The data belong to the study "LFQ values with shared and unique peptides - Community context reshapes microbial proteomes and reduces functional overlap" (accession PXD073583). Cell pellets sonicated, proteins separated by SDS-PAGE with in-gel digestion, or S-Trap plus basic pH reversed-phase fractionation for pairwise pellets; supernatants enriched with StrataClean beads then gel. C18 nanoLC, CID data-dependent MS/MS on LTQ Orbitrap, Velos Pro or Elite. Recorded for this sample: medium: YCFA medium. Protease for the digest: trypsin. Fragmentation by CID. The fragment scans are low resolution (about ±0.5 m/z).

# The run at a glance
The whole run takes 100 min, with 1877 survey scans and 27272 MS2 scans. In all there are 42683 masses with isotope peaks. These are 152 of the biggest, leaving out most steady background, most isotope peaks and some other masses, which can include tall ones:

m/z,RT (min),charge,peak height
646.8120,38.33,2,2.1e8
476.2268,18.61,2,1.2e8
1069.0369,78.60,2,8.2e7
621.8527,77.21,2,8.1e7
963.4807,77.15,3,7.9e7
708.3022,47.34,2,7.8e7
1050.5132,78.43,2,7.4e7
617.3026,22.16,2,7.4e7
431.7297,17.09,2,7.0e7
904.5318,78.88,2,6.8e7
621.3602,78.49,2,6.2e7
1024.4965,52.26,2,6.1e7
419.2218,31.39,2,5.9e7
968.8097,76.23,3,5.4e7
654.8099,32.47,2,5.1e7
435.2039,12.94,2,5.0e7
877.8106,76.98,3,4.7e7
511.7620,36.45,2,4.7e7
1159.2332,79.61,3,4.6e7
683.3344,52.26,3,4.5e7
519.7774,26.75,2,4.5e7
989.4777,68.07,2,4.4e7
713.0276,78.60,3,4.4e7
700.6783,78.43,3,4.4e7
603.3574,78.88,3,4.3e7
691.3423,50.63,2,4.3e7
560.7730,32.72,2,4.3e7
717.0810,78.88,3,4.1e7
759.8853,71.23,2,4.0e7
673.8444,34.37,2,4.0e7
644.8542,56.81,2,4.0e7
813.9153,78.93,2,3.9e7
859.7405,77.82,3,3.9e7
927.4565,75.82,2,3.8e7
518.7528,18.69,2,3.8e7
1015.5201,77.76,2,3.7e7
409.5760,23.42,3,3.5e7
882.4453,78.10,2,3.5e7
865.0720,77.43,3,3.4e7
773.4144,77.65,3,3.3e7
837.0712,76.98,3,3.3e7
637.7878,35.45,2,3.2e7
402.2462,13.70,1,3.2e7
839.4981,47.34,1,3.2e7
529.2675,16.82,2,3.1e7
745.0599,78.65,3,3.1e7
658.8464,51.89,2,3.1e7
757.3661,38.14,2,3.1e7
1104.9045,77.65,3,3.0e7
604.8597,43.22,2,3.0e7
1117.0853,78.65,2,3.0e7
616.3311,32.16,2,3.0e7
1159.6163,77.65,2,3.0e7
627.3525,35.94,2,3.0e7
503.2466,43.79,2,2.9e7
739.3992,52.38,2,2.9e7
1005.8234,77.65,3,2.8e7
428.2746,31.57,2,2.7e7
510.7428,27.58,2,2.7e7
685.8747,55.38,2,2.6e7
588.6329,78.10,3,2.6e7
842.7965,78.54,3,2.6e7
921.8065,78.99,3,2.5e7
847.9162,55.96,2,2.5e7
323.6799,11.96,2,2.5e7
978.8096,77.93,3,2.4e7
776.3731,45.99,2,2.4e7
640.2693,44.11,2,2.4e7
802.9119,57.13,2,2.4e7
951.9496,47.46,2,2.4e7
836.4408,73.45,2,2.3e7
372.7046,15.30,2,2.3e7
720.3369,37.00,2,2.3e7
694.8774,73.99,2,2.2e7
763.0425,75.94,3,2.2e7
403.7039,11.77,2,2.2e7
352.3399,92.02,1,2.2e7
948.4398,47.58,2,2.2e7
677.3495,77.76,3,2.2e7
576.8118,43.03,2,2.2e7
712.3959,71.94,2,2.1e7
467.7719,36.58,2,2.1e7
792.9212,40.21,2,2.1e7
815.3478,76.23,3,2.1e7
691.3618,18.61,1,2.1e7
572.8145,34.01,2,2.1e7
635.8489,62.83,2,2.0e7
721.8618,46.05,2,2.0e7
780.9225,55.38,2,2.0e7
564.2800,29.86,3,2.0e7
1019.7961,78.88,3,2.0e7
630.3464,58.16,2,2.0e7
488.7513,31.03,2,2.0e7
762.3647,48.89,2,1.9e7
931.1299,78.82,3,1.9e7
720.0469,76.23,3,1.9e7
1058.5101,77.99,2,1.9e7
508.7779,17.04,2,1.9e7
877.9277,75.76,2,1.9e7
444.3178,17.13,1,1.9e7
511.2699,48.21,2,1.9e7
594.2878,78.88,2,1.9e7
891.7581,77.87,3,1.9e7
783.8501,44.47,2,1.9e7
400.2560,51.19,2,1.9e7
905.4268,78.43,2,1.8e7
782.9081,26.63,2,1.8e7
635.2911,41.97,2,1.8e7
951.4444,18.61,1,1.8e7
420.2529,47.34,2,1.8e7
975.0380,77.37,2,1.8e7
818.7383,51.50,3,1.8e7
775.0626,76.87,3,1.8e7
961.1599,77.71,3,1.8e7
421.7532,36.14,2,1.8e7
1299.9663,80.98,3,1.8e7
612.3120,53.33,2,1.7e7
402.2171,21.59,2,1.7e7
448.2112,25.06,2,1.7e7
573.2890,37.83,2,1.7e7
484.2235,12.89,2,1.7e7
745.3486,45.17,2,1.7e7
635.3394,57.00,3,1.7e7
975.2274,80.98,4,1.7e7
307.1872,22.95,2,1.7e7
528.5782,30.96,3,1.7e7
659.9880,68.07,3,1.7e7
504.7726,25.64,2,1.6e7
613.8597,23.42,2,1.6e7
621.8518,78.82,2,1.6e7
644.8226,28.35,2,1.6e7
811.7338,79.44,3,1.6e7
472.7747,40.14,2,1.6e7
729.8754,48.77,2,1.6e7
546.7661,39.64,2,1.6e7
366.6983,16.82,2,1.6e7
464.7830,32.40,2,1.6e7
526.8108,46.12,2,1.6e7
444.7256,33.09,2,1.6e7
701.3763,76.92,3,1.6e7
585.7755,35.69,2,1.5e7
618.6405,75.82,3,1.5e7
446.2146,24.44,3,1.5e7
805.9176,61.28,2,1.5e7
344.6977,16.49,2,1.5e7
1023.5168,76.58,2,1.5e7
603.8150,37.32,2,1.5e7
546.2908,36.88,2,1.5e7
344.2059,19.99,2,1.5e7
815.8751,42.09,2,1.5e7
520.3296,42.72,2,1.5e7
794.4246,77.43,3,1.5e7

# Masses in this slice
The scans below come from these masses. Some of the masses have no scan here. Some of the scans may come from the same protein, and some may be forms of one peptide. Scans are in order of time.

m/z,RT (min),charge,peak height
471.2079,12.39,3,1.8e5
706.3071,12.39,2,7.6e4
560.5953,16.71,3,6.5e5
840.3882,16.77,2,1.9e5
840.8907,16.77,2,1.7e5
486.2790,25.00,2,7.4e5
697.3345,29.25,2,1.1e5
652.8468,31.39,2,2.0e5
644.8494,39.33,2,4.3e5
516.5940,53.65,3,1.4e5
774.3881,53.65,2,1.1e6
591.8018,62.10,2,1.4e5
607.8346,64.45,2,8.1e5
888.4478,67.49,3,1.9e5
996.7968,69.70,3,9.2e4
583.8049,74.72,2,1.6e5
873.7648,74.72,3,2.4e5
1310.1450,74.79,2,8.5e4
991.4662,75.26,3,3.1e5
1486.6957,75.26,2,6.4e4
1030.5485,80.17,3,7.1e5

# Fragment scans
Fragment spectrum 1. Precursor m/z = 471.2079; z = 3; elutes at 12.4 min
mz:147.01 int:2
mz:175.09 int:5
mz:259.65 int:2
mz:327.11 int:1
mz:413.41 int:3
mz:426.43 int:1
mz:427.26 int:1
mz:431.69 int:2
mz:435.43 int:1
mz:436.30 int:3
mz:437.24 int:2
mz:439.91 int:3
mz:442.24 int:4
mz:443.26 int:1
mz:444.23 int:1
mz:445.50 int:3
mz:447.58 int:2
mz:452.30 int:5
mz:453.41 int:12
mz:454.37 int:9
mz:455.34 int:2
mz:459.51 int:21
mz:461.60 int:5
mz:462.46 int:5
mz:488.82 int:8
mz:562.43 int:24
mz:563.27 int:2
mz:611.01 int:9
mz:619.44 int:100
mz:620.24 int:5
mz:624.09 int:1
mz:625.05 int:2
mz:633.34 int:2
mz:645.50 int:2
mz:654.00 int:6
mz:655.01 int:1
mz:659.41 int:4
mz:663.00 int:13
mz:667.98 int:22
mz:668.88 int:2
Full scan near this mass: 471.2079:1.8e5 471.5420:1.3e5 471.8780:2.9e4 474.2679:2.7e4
Ions assigned: [(619.44, "y10++"), (562.43, "y9++"), (663.00, "y11++"), (488.82, "y8++"), (175.09, "b2"), (436.30, "b4"), (413.41, "y10+++")]
Candidates:
#1 SSNFNNDDNKEK | 0.99
From: ATP-dependent Clp protease ATP-binding subunit ClpX (SAMN02745229_00892, A0A1M5V6J9, Butyrivibrio fibrisolvens)

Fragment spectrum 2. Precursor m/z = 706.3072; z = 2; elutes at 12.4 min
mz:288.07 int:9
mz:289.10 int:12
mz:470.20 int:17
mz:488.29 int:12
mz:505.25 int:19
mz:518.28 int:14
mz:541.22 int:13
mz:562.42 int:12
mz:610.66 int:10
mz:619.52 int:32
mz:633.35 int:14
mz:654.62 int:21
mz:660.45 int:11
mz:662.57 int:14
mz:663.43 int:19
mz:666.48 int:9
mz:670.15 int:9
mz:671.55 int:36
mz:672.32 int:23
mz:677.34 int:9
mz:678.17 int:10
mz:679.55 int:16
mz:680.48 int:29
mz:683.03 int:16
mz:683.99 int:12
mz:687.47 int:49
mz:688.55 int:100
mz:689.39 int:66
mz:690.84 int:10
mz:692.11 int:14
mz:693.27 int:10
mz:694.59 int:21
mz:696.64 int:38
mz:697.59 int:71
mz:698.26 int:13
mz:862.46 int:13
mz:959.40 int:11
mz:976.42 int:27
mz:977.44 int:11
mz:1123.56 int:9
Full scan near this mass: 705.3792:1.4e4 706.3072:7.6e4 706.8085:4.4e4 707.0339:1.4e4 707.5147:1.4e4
Ions assigned: [(697.59, "parent-H2O++"), (619.52, "y10++"), (976.42, "y8"), (633.35, "y5"), (518.28, "y4"), (862.46, "y7"), (289.10, "b3"), (562.42, "y9++"), (977.44, "y8 isotope"), (959.40, "y8-NH3"), (1123.56, "y9")]
Candidates:
#1 SSNFNNDDNKEK | 0.99
From: ATP-dependent Clp protease ATP-binding subunit ClpX (SAMN02745229_00892, A0A1M5V6J9, Butyrivibrio fibrisolvens)

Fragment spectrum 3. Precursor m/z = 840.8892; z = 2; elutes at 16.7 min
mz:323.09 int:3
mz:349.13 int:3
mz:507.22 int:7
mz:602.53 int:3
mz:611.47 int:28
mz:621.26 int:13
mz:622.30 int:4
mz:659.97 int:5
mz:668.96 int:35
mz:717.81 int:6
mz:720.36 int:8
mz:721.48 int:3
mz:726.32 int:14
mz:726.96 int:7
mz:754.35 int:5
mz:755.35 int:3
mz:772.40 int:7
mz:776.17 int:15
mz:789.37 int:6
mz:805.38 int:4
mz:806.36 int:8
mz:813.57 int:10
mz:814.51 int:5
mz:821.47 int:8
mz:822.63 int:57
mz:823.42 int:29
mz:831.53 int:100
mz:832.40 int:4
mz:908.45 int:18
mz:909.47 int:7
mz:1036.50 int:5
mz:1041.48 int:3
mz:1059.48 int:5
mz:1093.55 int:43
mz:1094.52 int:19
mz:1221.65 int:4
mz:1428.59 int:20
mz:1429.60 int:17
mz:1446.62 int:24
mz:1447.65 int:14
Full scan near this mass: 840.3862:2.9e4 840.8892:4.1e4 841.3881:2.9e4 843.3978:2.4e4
Ions assigned: [(831.53, "parent-H2O++"), (1093.55, "y11"), (668.96, "y13++"), (611.47, "y12++"), (1446.62, "b14"), (1428.59, "b14-H2O"), (1094.52, "y11 isotope"), (908.45, "y9"), (776.17, "y15++"), (1447.65, "b14 isotope"), (726.32, "y14++"), (621.26, "y6"), (821.47, "y8"), (720.36, "y7"), (909.47, "y9 isotope"), (772.40, "b7"), (507.22, "y5"), (1059.48, "b10"), (1036.50, "y10"), (659.97, "y13-H2O++"), (754.35, "b7-H2O"), (1221.65, "y12"), (622.30, "y6 isotope"), (721.48, "y7 isotope"), (349.13, "y3"), (1041.48, "b10-H2O")]
Candidates:
#1 EVDDKGQSTVNSADSK with an M+1 precursor | 0.99
From: ATP-dependent Clp protease ATP-binding subunit ClpX (SAMN02745229_00892, A0A1M5V6J9, Butyrivibrio fibrisolvens)

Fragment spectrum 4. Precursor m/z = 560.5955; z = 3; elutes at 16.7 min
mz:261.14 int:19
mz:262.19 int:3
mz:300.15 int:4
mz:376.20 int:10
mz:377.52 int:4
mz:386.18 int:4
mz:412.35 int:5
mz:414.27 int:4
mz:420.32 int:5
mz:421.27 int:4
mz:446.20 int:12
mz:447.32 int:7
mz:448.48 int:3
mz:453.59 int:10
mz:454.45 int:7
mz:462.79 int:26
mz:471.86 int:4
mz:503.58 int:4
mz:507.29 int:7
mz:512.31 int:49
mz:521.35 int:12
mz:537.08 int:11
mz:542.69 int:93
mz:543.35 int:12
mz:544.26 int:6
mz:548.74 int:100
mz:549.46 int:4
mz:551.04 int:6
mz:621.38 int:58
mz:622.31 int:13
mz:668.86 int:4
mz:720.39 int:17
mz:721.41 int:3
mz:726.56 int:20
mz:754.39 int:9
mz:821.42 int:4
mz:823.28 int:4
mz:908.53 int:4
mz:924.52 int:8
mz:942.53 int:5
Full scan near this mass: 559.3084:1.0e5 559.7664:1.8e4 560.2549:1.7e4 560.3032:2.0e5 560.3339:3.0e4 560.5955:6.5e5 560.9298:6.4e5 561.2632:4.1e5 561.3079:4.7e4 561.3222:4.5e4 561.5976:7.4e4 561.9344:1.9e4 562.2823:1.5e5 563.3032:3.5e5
Ions assigned: [(621.38, "y6"), (726.56, "y14++"), (720.39, "y7"), (622.31, "y6 isotope"), (521.35, "b10-H2O++"), (754.39, "b7-H2O"), (507.29, "y5"), (942.53, "b9-H2O"), (420.32, "y4"), (908.53, "y9"), (668.86, "y13++"), (821.42, "y8"), (721.41, "y7 isotope")]
Candidates:
#1 EVDDKGQSTVNSADSK | 0.99
From: ATP-dependent Clp protease ATP-binding subunit ClpX (SAMN02745229_00892, A0A1M5V6J9, Butyrivibrio fibrisolvens)

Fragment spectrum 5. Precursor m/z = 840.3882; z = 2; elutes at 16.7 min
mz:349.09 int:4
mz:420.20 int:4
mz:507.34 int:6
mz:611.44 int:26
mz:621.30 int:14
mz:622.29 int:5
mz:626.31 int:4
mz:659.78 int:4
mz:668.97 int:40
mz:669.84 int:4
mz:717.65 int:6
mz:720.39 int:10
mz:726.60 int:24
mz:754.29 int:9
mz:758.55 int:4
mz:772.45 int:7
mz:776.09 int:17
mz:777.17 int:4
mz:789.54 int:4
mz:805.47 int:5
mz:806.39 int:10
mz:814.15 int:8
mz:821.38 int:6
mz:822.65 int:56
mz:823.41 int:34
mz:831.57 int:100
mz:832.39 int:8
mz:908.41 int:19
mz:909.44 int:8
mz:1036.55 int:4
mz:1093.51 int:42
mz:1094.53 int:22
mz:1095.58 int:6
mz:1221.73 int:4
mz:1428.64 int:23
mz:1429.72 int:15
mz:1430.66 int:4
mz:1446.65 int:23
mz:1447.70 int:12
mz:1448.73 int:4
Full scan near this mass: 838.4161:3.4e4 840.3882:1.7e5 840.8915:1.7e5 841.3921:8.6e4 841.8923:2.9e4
Same neutral mass as scan 4, in a different charge state and at about the same time. Recurring here: scan 4's y4, y5, y6, y7, y8, y9, y13++ and y14++.
Ions assigned: [(831.57, "parent-H2O++"), (1093.51, "y11"), (668.97, "y13++"), (611.44, "y12++"), (726.60, "y14++"), (1446.65, "b14"), (1428.64, "b14-H2O"), (1094.53, "y11 isotope"), (908.41, "y9"), (776.09, "y15++"), (1429.72, "b14-H2O isotope"), (621.30, "y6"), (1447.70, "b14 isotope"), (720.39, "y7"), (754.29, "b7-H2O"), (909.44, "y9 isotope"), (772.45, "b7"), (821.38, "y8"), (507.34, "y5"), (622.29, "y6 isotope"), (626.31, "b6-H2O"), (659.78, "y13-H2O++"), (1036.55, "y10"), (420.20, "y4"), (349.09, "y3"), (1221.73, "y12")]
Candidates:
#1 EVDDKGQSTVNSADSK | 0.99
From: ATP-dependent Clp protease ATP-binding subunit ClpX (SAMN02745229_00892, A0A1M5V6J9, Butyrivibrio fibrisolvens)

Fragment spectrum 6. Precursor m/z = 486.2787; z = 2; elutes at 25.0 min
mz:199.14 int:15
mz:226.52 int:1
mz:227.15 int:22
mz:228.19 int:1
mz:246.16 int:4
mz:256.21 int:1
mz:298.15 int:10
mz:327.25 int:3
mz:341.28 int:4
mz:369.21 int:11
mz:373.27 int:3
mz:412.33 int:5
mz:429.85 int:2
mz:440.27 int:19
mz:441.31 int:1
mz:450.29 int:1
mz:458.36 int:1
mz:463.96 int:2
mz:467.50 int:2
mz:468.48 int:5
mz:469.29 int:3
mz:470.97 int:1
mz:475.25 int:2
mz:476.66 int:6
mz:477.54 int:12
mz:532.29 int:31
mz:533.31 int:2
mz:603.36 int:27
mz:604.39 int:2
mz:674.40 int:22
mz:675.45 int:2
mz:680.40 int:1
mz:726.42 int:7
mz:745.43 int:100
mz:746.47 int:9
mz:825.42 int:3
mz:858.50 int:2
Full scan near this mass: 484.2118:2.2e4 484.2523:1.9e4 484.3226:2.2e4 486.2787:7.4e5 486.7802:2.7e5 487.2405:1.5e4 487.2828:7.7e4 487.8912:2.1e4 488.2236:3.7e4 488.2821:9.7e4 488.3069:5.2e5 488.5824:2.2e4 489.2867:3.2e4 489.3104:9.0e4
Ions assigned: [(745.43, "y8"), (532.29, "y5"), (603.36, "y6"), (674.40, "y7"), (227.15, "b2"), (440.27, "b5"), (199.14, "a2"), (477.54, "parent-H2O++"), (369.21, "b4"), (298.15, "b3"), (746.47, "y8 isotope"), (726.42, "b8"), (412.33, "a5"), (246.16, "y2"), (341.28, "a4"), (825.42, "b9"), (373.27, "y8++"), (533.31, "y5 isotope"), (475.25, "y4"), (604.39, "y6 isotope"), (675.45, "y7 isotope"), (441.31, "b5 isotope")]
Candidates:
#1 LLAAAGNDVK | 0.99
From: ATP-dependent Clp protease ATP-binding subunit ClpX (SAMN02745229_00892, A0A1M5V6J9, Butyrivibrio fibrisolvens)

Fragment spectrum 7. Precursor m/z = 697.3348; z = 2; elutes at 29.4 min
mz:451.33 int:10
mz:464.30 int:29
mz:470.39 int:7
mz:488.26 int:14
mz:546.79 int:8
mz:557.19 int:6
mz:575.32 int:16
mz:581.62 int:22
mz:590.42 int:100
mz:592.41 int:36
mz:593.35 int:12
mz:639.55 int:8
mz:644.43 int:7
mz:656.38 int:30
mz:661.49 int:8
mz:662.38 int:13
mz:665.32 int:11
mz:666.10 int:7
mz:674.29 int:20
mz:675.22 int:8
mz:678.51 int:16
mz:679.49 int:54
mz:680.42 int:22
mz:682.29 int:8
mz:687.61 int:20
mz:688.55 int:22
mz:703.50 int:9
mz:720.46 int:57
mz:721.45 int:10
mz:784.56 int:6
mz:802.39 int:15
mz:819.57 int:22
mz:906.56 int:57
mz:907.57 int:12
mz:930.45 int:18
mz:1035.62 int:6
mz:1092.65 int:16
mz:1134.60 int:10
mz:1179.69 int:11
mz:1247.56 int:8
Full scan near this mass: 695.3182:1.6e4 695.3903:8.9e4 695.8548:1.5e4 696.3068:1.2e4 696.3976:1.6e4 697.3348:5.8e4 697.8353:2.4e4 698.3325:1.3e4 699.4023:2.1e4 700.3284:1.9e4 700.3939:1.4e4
Ions assigned: [(590.42, "y11++"), (906.56, "y8"), (720.46, "y6"), (592.41, "y5"), (656.38, "b7-H2O"), (464.30, "y4"), (819.57, "y7"), (688.55, "parent-H2O++"), (674.29, "b7"), (930.45, "b9"), (575.32, "b6"), (1092.65, "y10"), (802.39, "b8"), (488.26, "b5"), (593.35, "y5 isotope"), (907.57, "y8 isotope"), (1179.69, "y11"), (721.45, "y6 isotope"), (1134.60, "b11"), (703.50, "y6-NH3"), (675.22, "b7 isotope"), (546.79, "y10++"), (1247.56, "b12"), (470.39, "b5-H2O"), (1035.62, "y9"), (784.56, "b8-H2O"), (557.19, "b6-H2O")]
Candidates:
#1 DVSGESVQQGM(ox)LK | 0.99
From: ATP-dependent Clp protease ATP-binding subunit ClpX (SAMN02745229_00892, A0A1M5V6J9, Butyrivibrio fibrisolvens)

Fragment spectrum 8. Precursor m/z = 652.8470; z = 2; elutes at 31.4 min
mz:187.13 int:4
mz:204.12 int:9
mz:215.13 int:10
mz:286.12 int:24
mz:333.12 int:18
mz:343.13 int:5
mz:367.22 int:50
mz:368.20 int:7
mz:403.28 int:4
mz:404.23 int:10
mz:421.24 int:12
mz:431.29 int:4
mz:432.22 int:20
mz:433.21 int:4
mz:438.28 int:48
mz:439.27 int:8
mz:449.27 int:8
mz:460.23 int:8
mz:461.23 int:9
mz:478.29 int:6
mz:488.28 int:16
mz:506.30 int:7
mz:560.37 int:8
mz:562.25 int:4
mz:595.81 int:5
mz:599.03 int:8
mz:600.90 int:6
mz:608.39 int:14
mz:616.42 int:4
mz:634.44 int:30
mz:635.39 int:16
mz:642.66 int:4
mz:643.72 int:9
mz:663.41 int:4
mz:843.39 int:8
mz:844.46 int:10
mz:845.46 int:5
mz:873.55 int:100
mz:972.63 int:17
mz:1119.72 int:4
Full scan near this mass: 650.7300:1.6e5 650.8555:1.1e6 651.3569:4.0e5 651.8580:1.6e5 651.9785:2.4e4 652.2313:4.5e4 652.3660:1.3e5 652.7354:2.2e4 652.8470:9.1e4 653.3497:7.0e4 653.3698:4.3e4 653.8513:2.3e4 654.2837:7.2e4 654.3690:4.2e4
Ions assigned: [(873.55, "y8"), (432.22, "b4"), (333.12, "b3"), (972.63, "y9"), (844.46, "b8"), (404.23, "a4"), (461.23, "y4"), (643.72, "parent-H2O++"), (560.37, "y10++"), (595.81, "y11++"), (845.46, "b8 isotope"), (1119.72, "y10"), (663.41, "y6"), (433.21, "b4 isotope"), (562.25, "y5")]
Candidates:
#1 NAM(ox)VPLTTVNTK | 0.99
From: ATP-dependent Clp protease ATP-binding subunit ClpX (SAMN02745229_00892, A0A1M5V6J9, Butyrivibrio fibrisolvens)

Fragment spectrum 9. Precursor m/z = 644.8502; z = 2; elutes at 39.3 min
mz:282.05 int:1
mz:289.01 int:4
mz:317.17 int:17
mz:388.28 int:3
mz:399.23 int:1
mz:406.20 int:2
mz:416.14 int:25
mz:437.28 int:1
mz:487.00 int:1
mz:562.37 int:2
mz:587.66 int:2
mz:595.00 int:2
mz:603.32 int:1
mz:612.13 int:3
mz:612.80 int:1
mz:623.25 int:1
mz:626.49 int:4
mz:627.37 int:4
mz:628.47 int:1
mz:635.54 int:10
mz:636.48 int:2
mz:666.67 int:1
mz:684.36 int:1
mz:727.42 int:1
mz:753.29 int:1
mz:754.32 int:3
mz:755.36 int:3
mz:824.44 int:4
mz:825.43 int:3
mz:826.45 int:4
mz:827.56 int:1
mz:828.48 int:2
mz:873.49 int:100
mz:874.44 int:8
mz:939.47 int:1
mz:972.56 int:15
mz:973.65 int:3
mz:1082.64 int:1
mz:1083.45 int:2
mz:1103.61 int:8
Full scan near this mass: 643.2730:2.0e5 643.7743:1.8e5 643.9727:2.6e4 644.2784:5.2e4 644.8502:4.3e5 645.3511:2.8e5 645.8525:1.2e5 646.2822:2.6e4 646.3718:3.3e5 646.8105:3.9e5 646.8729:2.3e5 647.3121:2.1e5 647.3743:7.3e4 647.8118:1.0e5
Relative to scan 8, the neutral mass is about 15.99 Da lighter. Shared peaks include that scan's y5, y8 and y9. Moved by the same mass: scan 8's b3 to 317.17, b4 to 416.14, b8 to 828.48, y10 to 1103.61.
Ions assigned: [(873.49, "y8"), (416.14, "b4"), (317.17, "b3"), (972.56, "y9"), (635.54, "parent-H2O++"), (1103.61, "y10"), (874.44, "y8 isotope"), (626.49, "b6"), (289.01, "a3"), (973.65, "y9 isotope"), (388.28, "a4"), (562.37, "y5"), (828.48, "b8"), (727.42, "b7")]
Candidates:
#1 NAMVPLTTVNTK | 0.99
From: ATP-dependent Clp protease ATP-binding subunit ClpX (SAMN02745229_00892, A0A1M5V6J9, Butyrivibrio fibrisolvens)

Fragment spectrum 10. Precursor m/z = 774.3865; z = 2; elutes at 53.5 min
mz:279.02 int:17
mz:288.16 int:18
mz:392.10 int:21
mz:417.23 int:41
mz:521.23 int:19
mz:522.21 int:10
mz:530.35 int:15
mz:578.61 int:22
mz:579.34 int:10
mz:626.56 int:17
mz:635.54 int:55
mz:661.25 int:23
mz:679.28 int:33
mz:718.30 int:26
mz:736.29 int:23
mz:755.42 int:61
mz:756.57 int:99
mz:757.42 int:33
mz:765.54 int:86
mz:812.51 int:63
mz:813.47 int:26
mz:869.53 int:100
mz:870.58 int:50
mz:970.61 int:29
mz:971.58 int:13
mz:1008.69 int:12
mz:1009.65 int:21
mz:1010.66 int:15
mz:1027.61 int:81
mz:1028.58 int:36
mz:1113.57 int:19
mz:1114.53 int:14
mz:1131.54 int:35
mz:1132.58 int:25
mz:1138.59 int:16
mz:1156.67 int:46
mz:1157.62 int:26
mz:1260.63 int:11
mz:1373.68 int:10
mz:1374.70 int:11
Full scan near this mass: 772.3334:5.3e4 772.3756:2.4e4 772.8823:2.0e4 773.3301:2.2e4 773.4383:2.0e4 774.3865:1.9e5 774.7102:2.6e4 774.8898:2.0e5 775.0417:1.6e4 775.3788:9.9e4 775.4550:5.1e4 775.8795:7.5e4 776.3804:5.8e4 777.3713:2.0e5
Ions assigned: [(869.53, "y8"), (765.54, "parent-H2O++"), (1027.61, "y10"), (812.51, "y7"), (755.42, "y6"), (635.54, "y12++"), (870.58, "y8 isotope"), (1156.67, "y11"), (417.23, "y3"), (1028.58, "y10 isotope"), (1131.54, "b11"), (679.28, "b6"), (970.61, "y9"), (718.30, "b7-H2O"), (1157.62, "y11 isotope"), (813.47, "y7 isotope"), (1132.58, "b11 isotope"), (736.29, "b7"), (661.25, "b6-H2O"), (392.10, "b3"), (1009.65, "y10-H2O"), (521.23, "b4"), (1113.57, "b11-H2O"), (288.16, "y2"), (626.56, "y12-H2O++"), (279.02, "b2"), (1138.59, "y11-H2O"), (1010.66, "y10-H2O isotope"), (530.35, "y4"), (971.58, "y9 isotope"), (1260.63, "b12"), (1373.68, "b13")]
Candidates:
#1 DYIEGTGGPQIEIR | 0.99
From: ATP-dependent Clp protease ATP-binding subunit ClpX (SAMN02745229_00892, A0A1M5V6J9, Butyrivibrio fibrisolvens)

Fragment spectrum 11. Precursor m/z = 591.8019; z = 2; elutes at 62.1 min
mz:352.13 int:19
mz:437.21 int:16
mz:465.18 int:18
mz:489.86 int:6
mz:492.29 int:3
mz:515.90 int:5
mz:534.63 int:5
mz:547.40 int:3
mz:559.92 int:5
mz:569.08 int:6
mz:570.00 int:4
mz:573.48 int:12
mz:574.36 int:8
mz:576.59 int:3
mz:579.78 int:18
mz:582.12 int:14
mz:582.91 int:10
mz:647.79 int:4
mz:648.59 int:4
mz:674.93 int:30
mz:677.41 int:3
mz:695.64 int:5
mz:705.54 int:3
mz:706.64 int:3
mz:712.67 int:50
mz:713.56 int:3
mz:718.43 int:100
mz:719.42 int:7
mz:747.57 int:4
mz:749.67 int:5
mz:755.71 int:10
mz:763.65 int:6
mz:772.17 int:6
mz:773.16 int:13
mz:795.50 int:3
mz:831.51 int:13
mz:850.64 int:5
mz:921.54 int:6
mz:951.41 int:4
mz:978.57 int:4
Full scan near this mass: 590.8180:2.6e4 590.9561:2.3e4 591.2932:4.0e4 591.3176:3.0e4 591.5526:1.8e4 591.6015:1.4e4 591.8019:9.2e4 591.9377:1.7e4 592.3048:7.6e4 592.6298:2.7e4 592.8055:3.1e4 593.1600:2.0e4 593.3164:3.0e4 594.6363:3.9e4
Ions assigned: [(718.43, "y6"), (352.13, "b3"), (465.18, "b4"), (437.21, "a4"), (831.51, "y7"), (719.42, "y6 isotope"), (489.86, "y8++"), (951.41, "b8"), (978.57, "y8"), (492.29, "y4")]
Candidates:
#1 FGM(ox)IPEFLGR | 0.95
From: ATP-dependent Clp protease ATP-binding subunit ClpX (SAMN02745229_00892, A0A1M5V6J9, Butyrivibrio fibrisolvens)

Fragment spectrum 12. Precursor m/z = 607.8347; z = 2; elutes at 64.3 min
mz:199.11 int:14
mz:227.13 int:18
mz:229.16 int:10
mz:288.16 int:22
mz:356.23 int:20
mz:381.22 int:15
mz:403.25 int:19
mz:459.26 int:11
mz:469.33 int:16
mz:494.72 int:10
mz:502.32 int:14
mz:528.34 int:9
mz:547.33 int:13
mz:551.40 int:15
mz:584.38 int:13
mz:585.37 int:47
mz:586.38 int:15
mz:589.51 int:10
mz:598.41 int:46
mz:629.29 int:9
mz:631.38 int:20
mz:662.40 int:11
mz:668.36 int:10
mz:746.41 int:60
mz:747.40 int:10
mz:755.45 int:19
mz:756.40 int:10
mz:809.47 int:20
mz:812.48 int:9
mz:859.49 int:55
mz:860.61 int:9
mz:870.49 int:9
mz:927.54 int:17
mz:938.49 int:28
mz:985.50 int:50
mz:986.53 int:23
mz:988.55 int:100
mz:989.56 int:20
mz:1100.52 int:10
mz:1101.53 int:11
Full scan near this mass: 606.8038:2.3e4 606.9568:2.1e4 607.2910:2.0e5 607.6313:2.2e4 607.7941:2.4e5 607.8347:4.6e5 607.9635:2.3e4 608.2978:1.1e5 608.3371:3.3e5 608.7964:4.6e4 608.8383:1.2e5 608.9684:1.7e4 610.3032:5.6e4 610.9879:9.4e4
Ions assigned: [(988.55, "y8"), (746.41, "y6"), (859.49, "y7"), (598.41, "parent-H2O++"), (288.16, "y2"), (989.56, "y8 isotope"), (356.23, "b3"), (631.38, "y5"), (403.25, "y3"), (227.13, "b2"), (927.54, "b8"), (469.33, "b4"), (551.40, "y9++"), (502.32, "y4"), (199.11, "a2"), (584.38, "b5"), (1101.53, "y9"), (747.40, "y6 isotope"), (494.72, "y8++"), (812.48, "b7"), (860.61, "y7 isotope")]
Candidates:
#1 LLELDEVDLR | 0.99
From: ATP-dependent Clp protease ATP-binding subunit ClpX (SAMN02745229_00892, A0A1M5V6J9, Butyrivibrio fibrisolvens)

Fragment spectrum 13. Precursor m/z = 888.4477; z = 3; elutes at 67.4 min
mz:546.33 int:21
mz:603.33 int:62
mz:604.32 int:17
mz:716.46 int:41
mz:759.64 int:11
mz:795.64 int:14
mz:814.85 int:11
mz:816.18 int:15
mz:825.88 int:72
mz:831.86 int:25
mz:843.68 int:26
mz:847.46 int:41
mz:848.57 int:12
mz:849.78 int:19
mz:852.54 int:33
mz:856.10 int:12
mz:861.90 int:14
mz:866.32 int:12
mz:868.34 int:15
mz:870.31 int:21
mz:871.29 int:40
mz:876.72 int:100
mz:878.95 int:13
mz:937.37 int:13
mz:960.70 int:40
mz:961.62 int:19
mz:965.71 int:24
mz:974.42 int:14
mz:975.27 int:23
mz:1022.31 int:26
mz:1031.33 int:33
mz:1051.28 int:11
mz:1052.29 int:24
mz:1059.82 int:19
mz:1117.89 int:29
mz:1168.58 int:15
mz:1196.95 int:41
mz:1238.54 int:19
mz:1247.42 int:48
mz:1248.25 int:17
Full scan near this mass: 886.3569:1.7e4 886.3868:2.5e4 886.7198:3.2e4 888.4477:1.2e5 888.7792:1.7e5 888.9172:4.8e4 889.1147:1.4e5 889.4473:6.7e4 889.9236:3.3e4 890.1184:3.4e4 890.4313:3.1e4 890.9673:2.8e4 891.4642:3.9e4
Ions assigned: [(603.33, "y7"), (1247.42, "y24++"), (847.46, "y9"), (1196.95, "y23++"), (716.46, "y8"), (960.70, "y10"), (852.54, "b16++"), (1031.33, "b19++"), (1117.89, "y21++"), (843.68, "b16-H2O++"), (831.86, "y24+++"), (965.71, "b18-H2O++"), (1052.29, "y20++"), (546.33, "y6"), (961.62, "y10 isotope"), (1059.82, "b20++"), (604.32, "y7 isotope"), (816.18, "y16++"), (974.42, "b18++"), (937.37, "y18++"), (848.57, "y9 isotope"), (759.64, "y15++")]
Candidates:
#1 VATGTMDDIEIDKSNILMIGPTGSGK | 0.99
From: ATP-dependent Clp protease ATP-binding subunit ClpX (SAMN02745229_00892, A0A1M5V6J9, Butyrivibrio fibrisolvens)

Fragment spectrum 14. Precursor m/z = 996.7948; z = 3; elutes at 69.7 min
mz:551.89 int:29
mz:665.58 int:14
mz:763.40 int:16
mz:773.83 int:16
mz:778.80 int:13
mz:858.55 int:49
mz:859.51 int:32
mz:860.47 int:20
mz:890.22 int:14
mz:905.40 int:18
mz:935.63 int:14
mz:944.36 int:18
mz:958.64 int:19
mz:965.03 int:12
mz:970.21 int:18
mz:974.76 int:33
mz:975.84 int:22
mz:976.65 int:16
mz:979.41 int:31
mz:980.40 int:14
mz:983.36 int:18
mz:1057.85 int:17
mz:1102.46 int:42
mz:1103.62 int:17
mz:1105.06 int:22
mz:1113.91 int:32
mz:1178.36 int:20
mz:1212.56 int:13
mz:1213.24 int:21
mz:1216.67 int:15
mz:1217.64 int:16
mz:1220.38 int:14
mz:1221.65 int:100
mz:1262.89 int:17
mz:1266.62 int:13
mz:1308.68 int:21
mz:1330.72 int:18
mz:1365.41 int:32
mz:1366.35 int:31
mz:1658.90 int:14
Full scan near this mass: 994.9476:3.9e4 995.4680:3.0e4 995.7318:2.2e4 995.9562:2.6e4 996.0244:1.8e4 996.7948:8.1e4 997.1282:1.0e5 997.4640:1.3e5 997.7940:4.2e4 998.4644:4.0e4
Ions assigned: [(858.55, "y7-H2O"), (1102.46, "y9"), (974.76, "y16++"), (1113.91, "y18++ or b19++"), (859.51, "y7-H2O isotope"), (551.89, "y9++"), (1330.72, "y11"), (983.36, "b17-H2O++"), (944.36, "b16++"), (1103.62, "y9 isotope"), (763.40, "y6 or b7"), (773.83, "b13++"), (1216.67, "y10"), (1658.90, "b14"), (778.80, "y13++")]
Candidates:
#1 TMDTVSQYDYNNLLNNPELM(ox)NQLNK | 0.90
From: ATP-dependent Clp protease ATP-binding subunit ClpX (SAMN02745229_00892, A0A1M5V6J9, Butyrivibrio fibrisolvens)

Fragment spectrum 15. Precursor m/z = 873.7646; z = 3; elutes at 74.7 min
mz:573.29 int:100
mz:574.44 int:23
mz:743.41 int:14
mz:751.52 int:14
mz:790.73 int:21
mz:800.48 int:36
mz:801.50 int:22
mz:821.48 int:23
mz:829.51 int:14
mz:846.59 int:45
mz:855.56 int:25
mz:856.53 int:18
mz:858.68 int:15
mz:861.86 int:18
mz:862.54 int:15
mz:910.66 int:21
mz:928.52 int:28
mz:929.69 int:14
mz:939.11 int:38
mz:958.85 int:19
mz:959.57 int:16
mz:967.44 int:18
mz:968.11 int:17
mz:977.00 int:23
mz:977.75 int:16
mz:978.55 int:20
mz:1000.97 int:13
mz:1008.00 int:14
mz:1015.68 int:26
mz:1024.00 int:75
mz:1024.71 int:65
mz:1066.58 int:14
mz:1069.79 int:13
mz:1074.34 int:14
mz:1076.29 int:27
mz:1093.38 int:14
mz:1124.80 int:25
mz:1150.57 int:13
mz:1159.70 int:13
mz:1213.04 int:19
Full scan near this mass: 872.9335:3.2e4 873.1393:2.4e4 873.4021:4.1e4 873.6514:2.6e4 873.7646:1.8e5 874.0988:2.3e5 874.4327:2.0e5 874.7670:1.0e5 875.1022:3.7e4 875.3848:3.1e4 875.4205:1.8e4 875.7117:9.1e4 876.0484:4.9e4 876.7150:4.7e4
Ions assigned: [(573.29, "y5"), (1024.00, "b20++"), (846.59, "b16++"), (939.11, "b18++"), (800.48, "y8"), (928.52, "y9"), (1124.80, "y21++"), (574.44, "y5 isotope"), (821.48, "y16++"), (801.50, "y8 isotope"), (910.66, "b17++"), (978.55, "b9"), (967.44, "b19++"), (1074.34, "y20++"), (751.52, "b7"), (929.69, "y9 isotope"), (743.41, "y7"), (1000.97, "y19++"), (1150.57, "b11")]
Candidates:
#1 NSGITFMNLGDLNSNLQGGIPNSQK | 0.90
From: ATP-dependent Clp protease ATP-binding subunit ClpX (SAMN02745229_00892, A0A1M5V6J9, Butyrivibrio fibrisolvens)

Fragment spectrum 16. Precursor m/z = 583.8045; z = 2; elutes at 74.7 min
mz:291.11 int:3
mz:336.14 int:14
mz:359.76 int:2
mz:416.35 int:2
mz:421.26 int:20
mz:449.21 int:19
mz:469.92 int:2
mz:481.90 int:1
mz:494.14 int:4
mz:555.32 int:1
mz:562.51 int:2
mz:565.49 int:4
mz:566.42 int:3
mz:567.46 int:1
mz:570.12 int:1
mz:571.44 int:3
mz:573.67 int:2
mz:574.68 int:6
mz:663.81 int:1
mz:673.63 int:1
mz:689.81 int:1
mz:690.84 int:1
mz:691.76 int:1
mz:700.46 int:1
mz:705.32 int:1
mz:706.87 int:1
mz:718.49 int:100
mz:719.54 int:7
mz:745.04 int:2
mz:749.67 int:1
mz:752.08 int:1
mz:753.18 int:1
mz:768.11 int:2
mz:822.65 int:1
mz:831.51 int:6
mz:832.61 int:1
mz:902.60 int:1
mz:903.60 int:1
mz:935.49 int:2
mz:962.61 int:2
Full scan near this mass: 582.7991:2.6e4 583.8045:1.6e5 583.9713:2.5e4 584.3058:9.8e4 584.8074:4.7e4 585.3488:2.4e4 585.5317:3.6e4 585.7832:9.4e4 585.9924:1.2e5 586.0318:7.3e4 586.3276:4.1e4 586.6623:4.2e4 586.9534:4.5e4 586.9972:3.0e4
Compared with scan 11, this peptide measures about 15.99 Da lighter. Shared peaks include that scan's y6 and y7. Moved by the same mass: that scan's b3 to 336.14, b4 to 449.21.
Ions assigned: [(718.49, "y6"), (421.26, "a4"), (449.21, "b4"), (336.14, "b3"), (719.54, "y6 isotope"), (831.51, "y7"), (574.68, "parent-H2O++"), (832.61, "y7 isotope")]
Candidates:
#1 FGMIPEFLGR | 0.98
From: ATP-dependent Clp protease ATP-binding subunit ClpX (SAMN02745229_00892, A0A1M5V6J9, Butyrivibrio fibrisolvens)

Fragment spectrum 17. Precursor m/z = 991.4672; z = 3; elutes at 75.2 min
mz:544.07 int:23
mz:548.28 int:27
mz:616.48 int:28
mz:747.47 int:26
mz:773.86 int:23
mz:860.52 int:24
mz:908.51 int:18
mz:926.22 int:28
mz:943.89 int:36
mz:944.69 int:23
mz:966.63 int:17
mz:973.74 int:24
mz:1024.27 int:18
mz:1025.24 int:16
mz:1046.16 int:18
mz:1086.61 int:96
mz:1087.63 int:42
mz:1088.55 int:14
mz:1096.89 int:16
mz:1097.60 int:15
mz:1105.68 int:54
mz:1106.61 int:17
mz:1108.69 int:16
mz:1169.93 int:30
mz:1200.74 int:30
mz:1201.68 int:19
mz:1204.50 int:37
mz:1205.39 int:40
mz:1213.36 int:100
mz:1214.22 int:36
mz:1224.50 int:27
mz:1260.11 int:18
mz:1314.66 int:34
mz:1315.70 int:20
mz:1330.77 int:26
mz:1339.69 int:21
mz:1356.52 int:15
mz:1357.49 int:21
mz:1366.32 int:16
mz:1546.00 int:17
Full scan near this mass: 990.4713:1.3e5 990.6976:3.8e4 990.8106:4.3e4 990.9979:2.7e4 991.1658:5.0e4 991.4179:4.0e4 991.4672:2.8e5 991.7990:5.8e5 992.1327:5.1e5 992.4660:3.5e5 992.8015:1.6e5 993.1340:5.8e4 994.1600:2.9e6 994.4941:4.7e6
Relative to scan 14, the neutral mass is about 15.98 Da lighter. Shared peaks include that scan's b16++. Moved by the same mass, divided by the ion's charge: scan 14's y9 to 1086.61, y9++ to 544.07, y10 to 1200.74, y11 to 1314.66, y16++ to 966.63.
Ions assigned: [(1213.36, "y20++"), (1086.61, "y9"), (1105.68, "y18++"), (1087.63, "y9 isotope"), (1204.50, "b10"), (943.89, "b16++"), (1314.66, "y11"), (1169.93, "y19++"), (1200.74, "y10"), (616.48, "y5"), (548.28, "b5"), (747.47, "y6"), (860.52, "y7"), (544.07, "y9++"), (1315.70, "y11 isotope"), (1201.68, "y10 isotope"), (908.51, "b8-H2O"), (1024.27, "y17++"), (966.63, "y16++"), (1356.52, "b23++")]
Candidates:
#1 TMDTVSQYDYNNLLNNPELMNQLNK | 0.99
From: ATP-dependent Clp protease ATP-binding subunit ClpX (SAMN02745229_00892, A0A1M5V6J9, Butyrivibrio fibrisolvens)

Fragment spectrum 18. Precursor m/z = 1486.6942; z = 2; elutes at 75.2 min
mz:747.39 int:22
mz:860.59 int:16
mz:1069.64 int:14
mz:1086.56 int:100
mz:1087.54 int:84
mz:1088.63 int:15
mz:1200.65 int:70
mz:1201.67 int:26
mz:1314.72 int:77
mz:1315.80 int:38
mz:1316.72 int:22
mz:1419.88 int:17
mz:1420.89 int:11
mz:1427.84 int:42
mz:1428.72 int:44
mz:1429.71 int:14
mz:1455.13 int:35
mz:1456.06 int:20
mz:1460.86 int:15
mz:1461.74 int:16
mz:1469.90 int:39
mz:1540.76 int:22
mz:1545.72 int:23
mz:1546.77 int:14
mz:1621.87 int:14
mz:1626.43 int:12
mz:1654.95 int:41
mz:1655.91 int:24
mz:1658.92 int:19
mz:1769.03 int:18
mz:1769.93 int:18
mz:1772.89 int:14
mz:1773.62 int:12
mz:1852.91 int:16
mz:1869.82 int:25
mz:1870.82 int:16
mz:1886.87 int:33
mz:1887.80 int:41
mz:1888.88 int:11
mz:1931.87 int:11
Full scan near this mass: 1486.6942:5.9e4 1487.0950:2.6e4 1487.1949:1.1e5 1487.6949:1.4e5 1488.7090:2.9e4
Same neutral mass as scan 17, at another charge and at about the same time. Shared peaks include scan 17's y6, y7, y9, y10 and y11.
Ions assigned: [(1086.56, "y9"), (1087.54, "y9 isotope"), (1314.72, "y11"), (1200.65, "y10"), (1428.72, "y12 isotope"), (1427.84, "y12"), (1654.95, "y14"), (1887.80, "b16 isotope"), (1315.80, "y11 isotope"), (1886.87, "b16"), (1201.67, "y10 isotope"), (1869.82, "b16-NH3"), (1655.91, "y14 isotope"), (1545.72, "b13"), (747.39, "y6"), (1540.76, "y13"), (1658.92, "b14"), (1769.03, "y15"), (1769.93, "y15 isotope"), (1870.82, "b16-NH3 isotope"), (860.59, "y7"), (1546.77, "b13 isotope"), (1772.89, "b15"), (1069.64, "y9-NH3")]
Candidates:
#1 TMDTVSQYDYNNLLNNPELMNQLNK | 0.90
From: ATP-dependent Clp protease ATP-binding subunit ClpX (SAMN02745229_00892, A0A1M5V6J9, Butyrivibrio fibrisolvens)

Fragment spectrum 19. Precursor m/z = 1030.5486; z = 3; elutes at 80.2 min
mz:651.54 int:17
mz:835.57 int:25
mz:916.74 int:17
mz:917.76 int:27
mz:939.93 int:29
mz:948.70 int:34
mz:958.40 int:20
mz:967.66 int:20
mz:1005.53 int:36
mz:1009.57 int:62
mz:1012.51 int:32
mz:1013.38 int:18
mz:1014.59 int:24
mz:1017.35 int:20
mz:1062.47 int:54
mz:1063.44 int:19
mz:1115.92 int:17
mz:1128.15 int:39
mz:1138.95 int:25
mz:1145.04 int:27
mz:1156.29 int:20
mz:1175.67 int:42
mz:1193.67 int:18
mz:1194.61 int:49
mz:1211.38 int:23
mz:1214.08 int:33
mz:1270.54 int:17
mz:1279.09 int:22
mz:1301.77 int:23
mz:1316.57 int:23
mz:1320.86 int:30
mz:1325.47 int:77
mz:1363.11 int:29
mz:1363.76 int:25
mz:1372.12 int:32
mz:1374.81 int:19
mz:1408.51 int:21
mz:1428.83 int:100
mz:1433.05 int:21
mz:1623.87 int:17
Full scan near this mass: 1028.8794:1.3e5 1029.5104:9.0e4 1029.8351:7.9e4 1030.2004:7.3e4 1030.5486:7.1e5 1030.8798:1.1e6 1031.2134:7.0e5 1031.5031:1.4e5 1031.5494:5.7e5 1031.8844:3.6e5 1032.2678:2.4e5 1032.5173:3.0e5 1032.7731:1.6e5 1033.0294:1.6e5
Ions assigned: [(1428.83, "b28++"), (1325.47, "y26++"), (1062.47, "y10"), (1175.67, "y11"), (1128.15, "y22++"), (1005.53, "y9"), (1372.12, "b27++"), (835.57, "b8"), (1014.59, "b20++"), (1211.38, "y24-H2O++"), (1279.09, "b25++"), (958.40, "b19++"), (1063.44, "y10 isotope"), (1374.81, "y27++"), (1193.67, "b12"), (1623.87, "b16"), (651.54, "b6")]
Candidates:
#1 LLDVPLAIADATSLTEAGYIGDDIESVISK | 0.90
From: ATP-dependent Clp protease ATP-binding subunit ClpX (SAMN02745229_00892, A0A1M5V6J9, Butyrivibrio fibrisolvens)

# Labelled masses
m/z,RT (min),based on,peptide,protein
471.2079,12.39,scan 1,SSNFNNDDNKEK,ATP-dependent Clp protease ATP-binding subunit ClpX (A0A1M5V6J9)
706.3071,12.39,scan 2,SSNFNNDDNKEK,ATP-dependent Clp protease ATP-binding subunit ClpX (A0A1M5V6J9)
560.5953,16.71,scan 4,EVDDKGQSTVNSADSK,ATP-dependent Clp protease ATP-binding subunit ClpX (A0A1M5V6J9)
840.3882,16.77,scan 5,EVDDKGQSTVNSADSK,ATP-dependent Clp protease ATP-binding subunit ClpX (A0A1M5V6J9)
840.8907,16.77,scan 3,EVDDKGQSTVNSADSK with an M+1 precursor,ATP-dependent Clp protease ATP-binding subunit ClpX (A0A1M5V6J9)
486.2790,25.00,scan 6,LLAAAGNDVK,ATP-dependent Clp protease ATP-binding subunit ClpX (A0A1M5V6J9)
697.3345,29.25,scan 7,DVSGESVQQGM(ox)LK,ATP-dependent Clp protease ATP-binding subunit ClpX (A0A1M5V6J9)
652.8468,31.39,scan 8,NAM(ox)VPLTTVNTK,ATP-dependent Clp protease ATP-binding subunit ClpX (A0A1M5V6J9)
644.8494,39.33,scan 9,NAMVPLTTVNTK,ATP-dependent Clp protease ATP-binding subunit ClpX (A0A1M5V6J9)
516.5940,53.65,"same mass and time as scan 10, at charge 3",DYIEGTGGPQIEIR,ATP-dependent Clp protease ATP-binding subunit ClpX (A0A1M5V6J9)
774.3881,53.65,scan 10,DYIEGTGGPQIEIR,ATP-dependent Clp protease ATP-binding subunit ClpX (A0A1M5V6J9)
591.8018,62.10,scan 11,FGM(ox)IPEFLGR,ATP-dependent Clp protease ATP-binding subunit ClpX (A0A1M5V6J9)
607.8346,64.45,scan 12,LLELDEVDLR,ATP-dependent Clp protease ATP-binding subunit ClpX (A0A1M5V6J9)
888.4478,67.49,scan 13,VATGTMDDIEIDKSNILMIGPTGSGK,ATP-dependent Clp protease ATP-binding subunit ClpX (A0A1M5V6J9)
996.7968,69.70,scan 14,TMDTVSQYDYNNLLNNPELM(ox)NQLNK,ATP-dependent Clp protease ATP-binding subunit ClpX (A0A1M5V6J9)
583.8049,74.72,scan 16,FGMIPEFLGR,ATP-dependent Clp protease ATP-binding subunit ClpX (A0A1M5V6J9)
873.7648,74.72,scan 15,NSGITFMNLGDLNSNLQGGIPNSQK,ATP-dependent Clp protease ATP-binding subunit ClpX (A0A1M5V6J9)
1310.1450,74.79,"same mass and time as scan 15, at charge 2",NSGITFMNLGDLNSNLQGGIPNSQK,ATP-dependent Clp protease ATP-binding subunit ClpX (A0A1M5V6J9)
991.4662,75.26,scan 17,TMDTVSQYDYNNLLNNPELMNQLNK,ATP-dependent Clp protease ATP-binding subunit ClpX (A0A1M5V6J9)
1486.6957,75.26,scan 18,TMDTVSQYDYNNLLNNPELMNQLNK,ATP-dependent Clp protease ATP-binding subunit ClpX (A0A1M5V6J9)
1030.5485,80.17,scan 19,LLDVPLAIADATSLTEAGYIGDDIESVISK,ATP-dependent Clp protease ATP-binding subunit ClpX (A0A1M5V6J9)

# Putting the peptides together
- Scans 1, 2, 3, 4, 5, 6, 7, 8, 9, 10, 11, 12, 13, 14, 15, 16, 17, 18 and 19: 12 peptides of ATP-dependent Clp protease ATP-binding subunit ClpX (SAMN02745229_00892, A0A1M5V6J9, Butyrivibrio fibrisolvens). These scans cover residues 2-13, 21-36, 79-128, 181-206, 216-255, 280-292, 309-320, 374-383, 416-425 and 477-490 of its 512 residues.